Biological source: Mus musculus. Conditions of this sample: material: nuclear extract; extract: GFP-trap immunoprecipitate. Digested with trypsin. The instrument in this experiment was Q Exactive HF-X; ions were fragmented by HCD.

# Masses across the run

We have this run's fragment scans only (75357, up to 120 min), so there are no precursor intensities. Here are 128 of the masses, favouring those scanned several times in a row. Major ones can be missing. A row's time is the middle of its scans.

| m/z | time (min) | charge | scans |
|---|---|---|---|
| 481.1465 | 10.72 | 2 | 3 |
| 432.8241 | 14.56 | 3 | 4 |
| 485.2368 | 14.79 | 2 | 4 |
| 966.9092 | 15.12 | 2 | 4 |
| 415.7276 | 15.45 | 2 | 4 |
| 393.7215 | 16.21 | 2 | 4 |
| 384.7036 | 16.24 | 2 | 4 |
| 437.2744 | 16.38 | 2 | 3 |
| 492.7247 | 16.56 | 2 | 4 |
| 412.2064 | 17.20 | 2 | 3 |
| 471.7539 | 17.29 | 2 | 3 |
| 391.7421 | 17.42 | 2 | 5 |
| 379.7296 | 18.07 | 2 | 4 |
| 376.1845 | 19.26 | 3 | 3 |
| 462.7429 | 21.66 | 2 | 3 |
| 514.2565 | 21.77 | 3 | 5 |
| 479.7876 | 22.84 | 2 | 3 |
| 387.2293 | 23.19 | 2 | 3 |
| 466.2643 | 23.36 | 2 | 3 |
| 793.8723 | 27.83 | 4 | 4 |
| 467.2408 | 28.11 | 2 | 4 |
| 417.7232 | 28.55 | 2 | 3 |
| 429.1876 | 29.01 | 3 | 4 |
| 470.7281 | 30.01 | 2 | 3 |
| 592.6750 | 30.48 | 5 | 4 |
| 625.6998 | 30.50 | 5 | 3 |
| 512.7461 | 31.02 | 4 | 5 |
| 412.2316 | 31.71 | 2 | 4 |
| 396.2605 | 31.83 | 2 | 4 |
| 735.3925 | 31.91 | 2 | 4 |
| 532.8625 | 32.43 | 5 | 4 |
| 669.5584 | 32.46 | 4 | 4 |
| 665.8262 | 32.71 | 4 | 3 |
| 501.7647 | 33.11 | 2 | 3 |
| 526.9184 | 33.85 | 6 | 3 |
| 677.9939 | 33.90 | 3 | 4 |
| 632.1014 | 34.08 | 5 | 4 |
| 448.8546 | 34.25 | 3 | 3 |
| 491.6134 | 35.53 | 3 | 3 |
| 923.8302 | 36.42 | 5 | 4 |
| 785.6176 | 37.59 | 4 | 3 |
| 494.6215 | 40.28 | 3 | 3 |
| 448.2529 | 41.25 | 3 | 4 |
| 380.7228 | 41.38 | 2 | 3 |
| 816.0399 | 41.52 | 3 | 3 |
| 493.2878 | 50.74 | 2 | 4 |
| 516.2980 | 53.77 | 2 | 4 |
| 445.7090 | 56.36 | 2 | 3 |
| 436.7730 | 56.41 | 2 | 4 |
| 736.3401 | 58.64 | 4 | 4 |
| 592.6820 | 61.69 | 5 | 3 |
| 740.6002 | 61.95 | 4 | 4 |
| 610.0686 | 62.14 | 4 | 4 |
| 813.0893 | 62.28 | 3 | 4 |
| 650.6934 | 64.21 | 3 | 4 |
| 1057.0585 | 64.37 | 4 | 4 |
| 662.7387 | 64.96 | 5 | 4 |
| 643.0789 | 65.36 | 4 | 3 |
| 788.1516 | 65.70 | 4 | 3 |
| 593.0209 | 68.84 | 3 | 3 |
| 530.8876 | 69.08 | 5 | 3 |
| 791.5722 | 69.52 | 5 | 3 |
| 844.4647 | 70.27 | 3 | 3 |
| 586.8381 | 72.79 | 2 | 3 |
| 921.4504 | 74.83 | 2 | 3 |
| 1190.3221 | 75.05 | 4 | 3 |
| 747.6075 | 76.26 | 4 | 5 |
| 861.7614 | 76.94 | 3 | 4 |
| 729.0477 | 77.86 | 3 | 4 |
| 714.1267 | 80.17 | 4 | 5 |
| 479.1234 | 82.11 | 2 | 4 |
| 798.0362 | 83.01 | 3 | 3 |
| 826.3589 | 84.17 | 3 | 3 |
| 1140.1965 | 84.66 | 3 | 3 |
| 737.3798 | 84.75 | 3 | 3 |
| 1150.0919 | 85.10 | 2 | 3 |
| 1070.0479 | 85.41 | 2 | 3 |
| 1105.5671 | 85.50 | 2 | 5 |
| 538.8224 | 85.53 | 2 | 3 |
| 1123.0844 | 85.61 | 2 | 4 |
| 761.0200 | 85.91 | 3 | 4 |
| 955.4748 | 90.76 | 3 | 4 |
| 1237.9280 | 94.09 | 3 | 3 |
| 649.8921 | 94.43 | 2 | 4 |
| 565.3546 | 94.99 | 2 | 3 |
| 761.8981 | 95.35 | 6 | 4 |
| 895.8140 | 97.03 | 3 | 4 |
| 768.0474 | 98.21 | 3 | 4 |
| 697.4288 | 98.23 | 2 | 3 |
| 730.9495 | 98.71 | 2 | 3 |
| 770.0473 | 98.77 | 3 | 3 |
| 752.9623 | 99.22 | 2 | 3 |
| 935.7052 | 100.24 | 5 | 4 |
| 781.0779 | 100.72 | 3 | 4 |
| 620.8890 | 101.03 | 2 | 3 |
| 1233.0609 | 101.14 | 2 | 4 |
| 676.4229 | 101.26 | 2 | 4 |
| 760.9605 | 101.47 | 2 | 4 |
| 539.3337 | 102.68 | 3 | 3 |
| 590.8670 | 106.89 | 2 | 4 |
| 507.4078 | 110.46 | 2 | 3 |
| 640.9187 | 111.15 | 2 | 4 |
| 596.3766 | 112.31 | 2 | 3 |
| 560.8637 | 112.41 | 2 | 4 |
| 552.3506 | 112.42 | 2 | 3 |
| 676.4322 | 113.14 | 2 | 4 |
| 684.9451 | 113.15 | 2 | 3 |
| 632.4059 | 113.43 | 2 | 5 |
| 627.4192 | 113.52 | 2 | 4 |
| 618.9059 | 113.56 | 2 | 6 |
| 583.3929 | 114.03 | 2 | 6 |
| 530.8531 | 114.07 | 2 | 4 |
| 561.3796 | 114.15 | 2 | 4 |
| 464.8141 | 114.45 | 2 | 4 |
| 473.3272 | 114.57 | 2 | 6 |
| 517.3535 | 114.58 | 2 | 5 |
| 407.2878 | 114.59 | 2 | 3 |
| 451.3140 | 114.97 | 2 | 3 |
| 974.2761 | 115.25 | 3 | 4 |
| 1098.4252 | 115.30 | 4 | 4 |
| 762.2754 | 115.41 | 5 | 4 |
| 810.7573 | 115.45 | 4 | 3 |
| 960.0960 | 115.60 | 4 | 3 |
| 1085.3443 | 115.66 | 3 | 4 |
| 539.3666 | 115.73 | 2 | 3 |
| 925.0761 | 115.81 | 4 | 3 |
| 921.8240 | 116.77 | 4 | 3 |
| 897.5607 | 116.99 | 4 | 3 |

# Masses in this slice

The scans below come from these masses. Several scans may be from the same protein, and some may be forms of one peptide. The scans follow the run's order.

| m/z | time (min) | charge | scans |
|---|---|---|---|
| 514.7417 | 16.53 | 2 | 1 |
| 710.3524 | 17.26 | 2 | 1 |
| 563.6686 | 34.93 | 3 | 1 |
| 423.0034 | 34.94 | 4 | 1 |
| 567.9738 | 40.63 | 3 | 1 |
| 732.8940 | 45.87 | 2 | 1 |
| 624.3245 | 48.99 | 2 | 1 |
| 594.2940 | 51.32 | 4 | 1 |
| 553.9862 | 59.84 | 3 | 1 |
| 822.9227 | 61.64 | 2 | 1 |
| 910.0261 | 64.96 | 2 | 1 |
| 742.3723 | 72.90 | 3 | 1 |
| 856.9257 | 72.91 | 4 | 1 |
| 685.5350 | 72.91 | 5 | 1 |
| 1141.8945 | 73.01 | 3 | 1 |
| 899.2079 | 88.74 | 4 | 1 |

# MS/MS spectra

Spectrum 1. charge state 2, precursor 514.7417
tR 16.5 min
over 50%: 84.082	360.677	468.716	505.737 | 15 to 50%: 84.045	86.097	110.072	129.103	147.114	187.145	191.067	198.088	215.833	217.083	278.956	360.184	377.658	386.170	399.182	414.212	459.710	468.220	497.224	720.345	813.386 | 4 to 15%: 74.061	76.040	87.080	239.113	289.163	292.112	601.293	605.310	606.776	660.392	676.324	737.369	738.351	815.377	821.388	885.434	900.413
Fragment annotation: 74.061 imm. T | 76.040 y1 | 84.045 imm. Q-NH3 | 86.097 imm. L/I | 110.072 imm. H | 191.067 y2 | 198.088 b2-H2O | 217.083 int(DT) | 292.112 y3 | 360.184 b6-H2O²⁺ | 360.677 b6-NH3²⁺ | 468.220 b8-H2O²⁺ | 468.716 b8-NH3²⁺ | 505.737 precursor-H2O²⁺ | 605.310 b5-NH3 | 676.324 y6 | 720.345 b6-NH3 | 737.369 b6 | 813.386 y7 | 821.388 b7-NH3 | 900.413 y8
Best match: QSHRIDTDG 99%

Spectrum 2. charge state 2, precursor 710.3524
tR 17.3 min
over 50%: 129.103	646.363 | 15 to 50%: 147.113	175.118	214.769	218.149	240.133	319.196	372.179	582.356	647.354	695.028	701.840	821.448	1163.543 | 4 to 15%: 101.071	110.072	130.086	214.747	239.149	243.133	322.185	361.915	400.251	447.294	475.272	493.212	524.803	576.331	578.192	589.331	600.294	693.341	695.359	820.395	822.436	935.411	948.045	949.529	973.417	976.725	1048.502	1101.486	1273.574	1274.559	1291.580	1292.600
Fragment annotation: 101.071 imm. Q | 129.103 y1-H2O | 130.086 y1-NH3 | 147.113 y1 | 218.149 y2 | 239.149 b2-H2O | 240.133 b2-NH3 | 319.196 y3 | 372.179 b3 | 447.294 y4 | 576.331 y5 | 600.294 b5 | 701.840 precursor-NH3²⁺ | 820.395 y7 | 935.411 y8 | 973.417 b8 | 1048.502 y9 | 1101.486 b9 | 1163.543 y10 | 1273.574 b11 | 1274.559 y11-NH3 | 1291.580 y11
Best match: KQDLDDEEKTAK 99%

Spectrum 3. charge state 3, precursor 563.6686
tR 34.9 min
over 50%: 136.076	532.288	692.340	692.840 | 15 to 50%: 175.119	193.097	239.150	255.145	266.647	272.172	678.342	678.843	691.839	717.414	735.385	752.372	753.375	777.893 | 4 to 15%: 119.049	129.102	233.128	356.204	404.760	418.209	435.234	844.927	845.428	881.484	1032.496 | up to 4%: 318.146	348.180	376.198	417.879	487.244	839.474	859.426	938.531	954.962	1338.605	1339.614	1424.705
Fragment annotation: 175.119 y1 | 239.150 b2-NH3 | 255.145 y2-NH3 | 272.172 y2 | 404.760 b7²⁺ | 717.414 y14²⁺ | 881.484 y9
Best match: VRPVLSRPGSGTPLPR 90%

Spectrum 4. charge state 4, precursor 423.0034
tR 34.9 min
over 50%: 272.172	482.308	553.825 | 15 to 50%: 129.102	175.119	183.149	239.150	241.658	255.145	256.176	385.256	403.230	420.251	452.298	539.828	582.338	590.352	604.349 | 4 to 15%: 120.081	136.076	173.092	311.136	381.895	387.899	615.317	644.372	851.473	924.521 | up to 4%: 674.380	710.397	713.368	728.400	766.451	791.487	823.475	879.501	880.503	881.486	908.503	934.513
Same neutral mass as scan 3, in a different charge state and at about the same time. Recurring here: scan 3's y1, y2 and y9.
Fragment annotation: 120.081 b2-NH3²⁺ | 175.119 y1 | 239.150 b2-NH3 | 241.658 y4²⁺ | 255.145 y2-NH3 | 256.176 b2 | 272.172 y2 | 385.256 y3 | 452.298 b4 | 482.308 y4 | 553.825 b11²⁺ | 604.349 b12²⁺ | 791.487 b7-NH3 | 881.486 y9
Best match: VRPVLSRPGSGTPLPR 99%

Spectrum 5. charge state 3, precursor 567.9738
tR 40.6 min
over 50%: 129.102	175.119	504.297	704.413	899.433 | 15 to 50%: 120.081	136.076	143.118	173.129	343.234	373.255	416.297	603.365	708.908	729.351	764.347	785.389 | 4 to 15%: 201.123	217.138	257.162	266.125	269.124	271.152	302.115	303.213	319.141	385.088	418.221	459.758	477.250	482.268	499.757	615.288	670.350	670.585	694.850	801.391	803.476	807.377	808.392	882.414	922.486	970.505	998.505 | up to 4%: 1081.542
Fragment annotation: 143.118 a2 | 173.129 int(VT-CO) | 175.119 y1 | 201.123 int(VT) | 257.162 y2-NH3 | 373.255 y3 | 499.757 b10²⁺ | 504.297 y4 | 603.365 y5 | 704.413 y6 | 785.389 b8 | 803.476 y7 | 882.414 b9-NH3 | 899.433 b9 | 970.505 a10 | 998.505 b10 | 1081.542 b11-H2O
Best match: AVQRGSADNVTVMVVR 99%

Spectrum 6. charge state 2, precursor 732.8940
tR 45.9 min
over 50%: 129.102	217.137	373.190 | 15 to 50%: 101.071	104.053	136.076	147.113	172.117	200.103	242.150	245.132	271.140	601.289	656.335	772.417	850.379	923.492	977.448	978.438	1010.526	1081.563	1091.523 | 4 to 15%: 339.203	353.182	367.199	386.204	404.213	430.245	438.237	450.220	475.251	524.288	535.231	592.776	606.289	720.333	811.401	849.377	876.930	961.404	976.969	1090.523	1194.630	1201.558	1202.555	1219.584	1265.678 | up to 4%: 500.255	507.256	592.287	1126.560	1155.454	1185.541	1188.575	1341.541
Fragment annotation: 101.071 a1 | 200.103 b2 | 271.140 b3 | 367.199 b4-NH3 | 430.245 y4 | 438.237 b5-NH3 | 524.288 b6-H2O | 656.335 y6 | 923.492 y9 | 1010.526 y10 | 1081.563 y11 | 1265.678 y13
Best match: QAALASPAVPEPSAR 99%
Probable co-eluting peptide: MIQIQENMAEQK, 2+, precursor 731.86. Ions: 147.113 y1 | 245.132 b2 | 373.190 b3 | 404.213 y3 | 475.251 y4 | 606.289 y5 | 720.333 y6 | 849.377 y7 | 1090.523 y9

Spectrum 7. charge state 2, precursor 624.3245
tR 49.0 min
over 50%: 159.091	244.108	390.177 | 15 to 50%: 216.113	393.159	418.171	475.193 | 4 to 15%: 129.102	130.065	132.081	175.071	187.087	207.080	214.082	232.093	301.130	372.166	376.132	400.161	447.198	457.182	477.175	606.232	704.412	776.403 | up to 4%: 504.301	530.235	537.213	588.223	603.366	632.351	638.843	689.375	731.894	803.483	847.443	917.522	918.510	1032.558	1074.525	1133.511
Against scan 5, the neutral mass is about 454.27 Da lighter. Recurring here: scan 5's y4, y5, y6 and y7.
Fragment annotation: 504.301 y4 | 603.366 y5 | 704.412 y6 | 803.483 y7 | 917.522 y8 | 1032.558 y9
Best match: GSADNVTVMVVR 90%

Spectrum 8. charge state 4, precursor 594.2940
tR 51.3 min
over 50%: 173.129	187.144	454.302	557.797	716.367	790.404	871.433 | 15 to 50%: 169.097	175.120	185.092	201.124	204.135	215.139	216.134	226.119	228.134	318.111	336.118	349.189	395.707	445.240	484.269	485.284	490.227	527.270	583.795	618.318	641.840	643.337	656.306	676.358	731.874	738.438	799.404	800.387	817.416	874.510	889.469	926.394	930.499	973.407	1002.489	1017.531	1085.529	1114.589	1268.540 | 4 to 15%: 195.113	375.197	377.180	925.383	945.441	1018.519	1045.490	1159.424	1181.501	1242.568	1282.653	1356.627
Fragment annotation: 173.129 a2 | 201.124 b2 | 204.135 y2 | 336.118 int(YGD) | 557.797 y11²⁺ | 641.840 y13²⁺ | 716.367 y7 | 799.404 y8-H2O | 800.387 y8-NH3 | 817.416 y8 | 930.499 y9 | 1017.531 y10 | 1114.589 y11 | 1242.568 b12-H2O
Best match: SIYGDAEVQEPAPSLTPSRGDGK 90%

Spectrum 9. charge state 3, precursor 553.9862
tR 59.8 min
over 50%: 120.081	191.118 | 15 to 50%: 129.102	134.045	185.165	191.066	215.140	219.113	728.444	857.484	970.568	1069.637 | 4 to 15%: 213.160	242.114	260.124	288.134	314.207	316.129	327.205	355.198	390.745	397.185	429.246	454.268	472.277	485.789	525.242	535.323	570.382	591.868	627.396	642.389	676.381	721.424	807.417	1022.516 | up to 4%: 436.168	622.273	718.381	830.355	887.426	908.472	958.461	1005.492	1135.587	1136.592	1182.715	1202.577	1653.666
Fragment annotation: 120.081 imm. F | 185.165 int(IV-CO) | 191.118 a2 | 213.160 int(IV) | 215.140 int(TI) | 219.113 b2 | 242.114 int(SAT-H2O) | 260.124 int(SAT) | 288.134 b3-H2O | 314.207 int(TIV) | 429.246 y8²⁺ | 485.789 y9²⁺ | 535.323 y10²⁺ | 591.868 y11²⁺ | 627.396 y6 | 642.389 y12²⁺ | 721.424 y14²⁺ | 728.444 y7 | 857.484 y8 | 970.568 y9 | 1069.637 y10 | 1182.715 y11
Best match: AFSATIVIETGPLKGR 99%

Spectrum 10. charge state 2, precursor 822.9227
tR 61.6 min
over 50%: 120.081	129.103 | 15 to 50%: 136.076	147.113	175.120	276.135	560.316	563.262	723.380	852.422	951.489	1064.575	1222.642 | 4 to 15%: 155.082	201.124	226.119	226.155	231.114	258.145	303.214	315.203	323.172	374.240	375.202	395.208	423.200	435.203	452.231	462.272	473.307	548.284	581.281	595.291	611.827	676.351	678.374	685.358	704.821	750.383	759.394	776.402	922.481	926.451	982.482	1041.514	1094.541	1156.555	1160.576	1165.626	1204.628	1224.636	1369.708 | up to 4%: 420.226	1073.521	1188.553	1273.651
Fragment annotation: 120.081 imm. F | 129.103 y1-H2O | 136.076 imm. Y | 147.113 y1 | 276.135 b3 | 303.214 y2 | 395.208 a4 | 423.200 b4 | 560.316 y5 | 563.262 b6-H2O | 611.827 y11²⁺ | 676.351 b7-H2O | 685.358 y12²⁺ | 723.380 y6 | 750.383 y13-NH3²⁺ | 852.422 y7 | 951.489 y8 | 1064.575 y9 | 1165.626 y10 | 1204.628 y11-H2O | 1222.642 y11 | 1369.708 y12
Best match: AGFFGTIVEYGAERK 99%

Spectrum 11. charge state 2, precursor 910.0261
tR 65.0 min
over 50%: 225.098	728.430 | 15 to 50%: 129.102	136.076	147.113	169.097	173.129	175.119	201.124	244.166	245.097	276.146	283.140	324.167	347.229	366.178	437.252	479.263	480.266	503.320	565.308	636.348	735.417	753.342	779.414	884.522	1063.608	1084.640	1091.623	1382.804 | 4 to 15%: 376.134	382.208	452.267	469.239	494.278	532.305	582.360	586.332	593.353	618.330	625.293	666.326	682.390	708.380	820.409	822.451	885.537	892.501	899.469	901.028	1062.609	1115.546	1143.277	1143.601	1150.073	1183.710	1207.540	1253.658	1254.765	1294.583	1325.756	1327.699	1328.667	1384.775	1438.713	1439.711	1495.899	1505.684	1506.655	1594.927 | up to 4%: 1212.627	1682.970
Fragment annotation: 129.102 y1-H2O | 147.113 y1 | 173.129 int(SI-CO) | 201.124 int(SI) | 225.098 b2 | 283.140 int(PQG) | 324.167 b3 | 347.229 y3 | 382.208 int(GVPQ) | 437.252 b4 | 469.239 int(PQGVS) | 494.278 b5 | 503.320 y5 | 565.308 b6 | 636.348 b7 | 728.430 y7 | 735.417 b8 | 822.451 b9 | 884.522 y9 | 901.028 precursor-H2O²⁺ | 1084.640 y11 | 1091.623 b12 | 1183.710 y12 | 1382.804 y15 | 1495.899 y16
Best match: HSVLGAAVSIGVPQGVSLK 99%

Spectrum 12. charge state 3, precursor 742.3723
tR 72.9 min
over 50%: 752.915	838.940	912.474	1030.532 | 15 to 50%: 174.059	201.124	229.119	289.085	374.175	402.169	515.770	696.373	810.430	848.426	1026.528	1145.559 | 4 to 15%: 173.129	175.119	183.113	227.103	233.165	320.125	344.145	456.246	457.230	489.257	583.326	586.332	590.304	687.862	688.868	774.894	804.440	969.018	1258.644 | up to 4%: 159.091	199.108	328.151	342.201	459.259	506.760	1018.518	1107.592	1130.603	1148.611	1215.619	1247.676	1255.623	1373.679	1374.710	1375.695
Fragment annotation: 174.059 b1 | 199.108 int(PE-CO) | 201.124 int(DL-CO) | 227.103 int(PE) | 229.119 int(DL) | 289.085 b2 | 320.125 int(FGD) | 374.175 a3 | 402.169 b3 | 459.259 y5 | 583.326 y11²⁺ | 687.862 y13-NH3²⁺ | 696.373 y13²⁺ | 752.915 y14²⁺ | 810.430 y15²⁺ | 838.940 y16²⁺ | 912.474 y17²⁺ | 969.018 y18²⁺ | 1026.528 y19²⁺ | 1148.611 y11-NH3 | 1374.710 y13-NH3
Best match: (+42.01)-MDLFGDLPEPERAPRPSAGK 90%

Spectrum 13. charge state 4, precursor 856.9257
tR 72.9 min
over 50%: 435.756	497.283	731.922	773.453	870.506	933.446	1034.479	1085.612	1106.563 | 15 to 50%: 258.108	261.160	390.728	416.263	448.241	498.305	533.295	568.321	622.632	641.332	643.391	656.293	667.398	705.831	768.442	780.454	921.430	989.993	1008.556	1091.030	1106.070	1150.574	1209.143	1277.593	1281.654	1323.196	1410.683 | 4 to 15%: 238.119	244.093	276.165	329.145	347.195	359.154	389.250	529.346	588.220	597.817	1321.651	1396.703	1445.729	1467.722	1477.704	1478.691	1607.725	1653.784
Fragment annotation: 276.165 y2 | 359.154 int(TQE) | 389.250 y3 | 435.756 y8²⁺ | 622.632 b16³⁺ | 656.293 b11²⁺ | 705.831 b12²⁺ | 773.453 y7 | 870.506 y8 | 933.446 b16²⁺ | 989.993 b17²⁺ | 1277.593 b22²⁺ | 1445.729 y13
Best match: KGEREEMQDAHVILNDITQECNPPSSLITR with an M+1 precursor 90%

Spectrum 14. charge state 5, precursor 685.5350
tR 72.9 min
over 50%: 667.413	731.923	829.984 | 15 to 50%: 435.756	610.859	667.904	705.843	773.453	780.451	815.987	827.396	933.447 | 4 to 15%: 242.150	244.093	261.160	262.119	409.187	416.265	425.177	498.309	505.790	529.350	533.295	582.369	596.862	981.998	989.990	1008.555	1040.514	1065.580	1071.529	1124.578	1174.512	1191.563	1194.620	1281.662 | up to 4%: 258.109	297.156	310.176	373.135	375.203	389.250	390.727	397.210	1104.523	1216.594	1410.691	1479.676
Fragment annotation: 297.156 b3-H2O | 389.250 y3 | 435.756 y8²⁺ | 773.453 y7 | 933.447 b16²⁺ | 989.990 b17²⁺ | 1040.514 b18²⁺ | 1104.523 b19²⁺ | 1174.512 b10 | 1216.594 y11
Best match: KGEREEMQDAHVILNDITQECNPPSSLITR 90%
Probable co-eluting peptide: IRLDQDRLPIIEPVINEESEGIDHNIQIR, 5+, precursor 685.77. Ions: 529.350 y4 | 780.451 y6 | 1008.555 y8 | 1065.580 y9 | 1194.620 y10 | 1281.662 y11 | 1410.691 y12

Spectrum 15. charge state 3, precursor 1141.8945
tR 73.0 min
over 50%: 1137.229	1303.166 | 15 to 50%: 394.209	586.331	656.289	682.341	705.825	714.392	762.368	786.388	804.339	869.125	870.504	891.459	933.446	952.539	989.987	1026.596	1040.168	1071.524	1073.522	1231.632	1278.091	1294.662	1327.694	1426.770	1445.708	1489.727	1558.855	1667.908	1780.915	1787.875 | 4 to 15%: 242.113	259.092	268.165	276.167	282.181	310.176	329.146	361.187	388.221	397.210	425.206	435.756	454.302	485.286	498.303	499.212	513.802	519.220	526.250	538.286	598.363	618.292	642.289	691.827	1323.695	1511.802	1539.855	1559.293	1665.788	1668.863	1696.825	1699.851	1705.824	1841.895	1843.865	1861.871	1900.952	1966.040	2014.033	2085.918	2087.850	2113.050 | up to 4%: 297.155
Same neutral mass as scan 14, at another charge and at about the same time. Shared peaks include that scan's b16²⁺, b17²⁺ and y8²⁺.
Fragment annotation: 276.167 y2 | 297.155 b3-H2O | 435.756 y8²⁺ | 656.289 b11²⁺ | 705.825 b12²⁺ | 762.368 b13²⁺ | 870.504 y8 | 933.446 b16²⁺ | 989.987 b17²⁺ | 1445.708 y13 | 1787.875 y16 | 1900.952 y17 | 2014.033 y18
Best match: KGEREEMQDAHVILNDITQECNPPSSLITR 90%

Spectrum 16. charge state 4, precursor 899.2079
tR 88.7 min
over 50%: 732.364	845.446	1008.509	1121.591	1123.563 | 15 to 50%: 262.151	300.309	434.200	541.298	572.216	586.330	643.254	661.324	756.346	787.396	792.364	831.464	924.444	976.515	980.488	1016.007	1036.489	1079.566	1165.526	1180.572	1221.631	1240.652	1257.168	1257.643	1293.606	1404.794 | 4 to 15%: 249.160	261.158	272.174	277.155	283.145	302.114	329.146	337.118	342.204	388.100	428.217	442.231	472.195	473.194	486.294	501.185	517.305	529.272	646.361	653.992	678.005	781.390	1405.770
Fragment annotation: 262.151 y2 | 329.146 int(VDN) | 434.200 y4 | 442.231 int(VDNI) | 529.272 y5-H2O | 653.992 b19³⁺ | 661.324 y6 | 732.364 y7 | 781.390 b8-NH3 | 845.446 y8 | 980.488 b19²⁺ | 1008.509 y9 | 1016.007 b20²⁺ | 1121.591 y10
Best match: QASSQKPAWKDGSTATCVLAVDNILYIANLGDSR with an M+1 precursor 90%

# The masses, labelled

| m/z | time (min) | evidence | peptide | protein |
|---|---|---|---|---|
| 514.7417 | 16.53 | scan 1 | QSHRIDTDG | Dnajc11 |
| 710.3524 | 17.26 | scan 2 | KQDLDDEEKTAK | Kin |
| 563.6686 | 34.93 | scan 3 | VRPVLSRPGSGTPLPR | Misp3 |
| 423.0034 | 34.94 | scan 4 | VRPVLSRPGSGTPLPR | Misp3 |
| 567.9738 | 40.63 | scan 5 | AVQRGSADNVTVMVVR | Ilkap |
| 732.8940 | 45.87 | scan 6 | QAALASPAVPEPSAR | Misp3 |
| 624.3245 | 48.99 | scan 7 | GSADNVTVMVVR | Ilkap |
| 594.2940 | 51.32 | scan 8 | SIYGDAEVQEPAPSLTPSRGDGK | Misp3 |
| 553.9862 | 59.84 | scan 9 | AFSATIVIETGPLKGR | Kin |
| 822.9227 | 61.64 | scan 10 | AGFFGTIVEYGAERK | Dnajc11 |
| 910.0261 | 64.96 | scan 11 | HSVLGAAVSIGVPQGVSLK | Dnajc11 |
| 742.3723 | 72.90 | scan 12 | (+42.01)-MDLFGDLPEPERAPRPSAGK | Ilkap |
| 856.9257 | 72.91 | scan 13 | KGEREEMQDAHVILNDITQECNPPSSLITR with an M+1 precursor | Ilkap |
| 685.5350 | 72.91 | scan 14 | KGEREEMQDAHVILNDITQECNPPSSLITR | Ilkap |
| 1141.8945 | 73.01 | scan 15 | KGEREEMQDAHVILNDITQECNPPSSLITR | Ilkap |
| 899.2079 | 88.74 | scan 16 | QASSQKPAWKDGSTATCVLAVDNILYIANLGDSR with an M+1 precursor | Ilkap |

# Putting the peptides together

- Scans 1, 10 and 11: 3 peptides of DnaJ homolog subfamily C member 11 (Dnajc11, Q5U458). These scans cover residues 328-342, 346-364 and 551-559 of its 559 residues.
- Scans 2 and 9: 2 peptides of DNA/RNA-binding protein KIN17 (Kin, Q8K339). These scans cover residues 160-171 and 362-377 of its 391 residues.
- Scans 3, 4, 6 and 8: 3 peptides of MISP family member 3 (Misp3, A0A087WQ89). These scans cover residues 39-54, 76-90 and 166-188 of its 206 residues.
- Scans 5, 7, 12, 13, 14, 15 and 16: 5 peptides of Integrin-linked kinase-associated serine/threonine phosphatase 2C (Ilkap, Q8R0F6). These scans cover residues 1-20, 115-144, 205-238 and 374-389 of its 392 residues.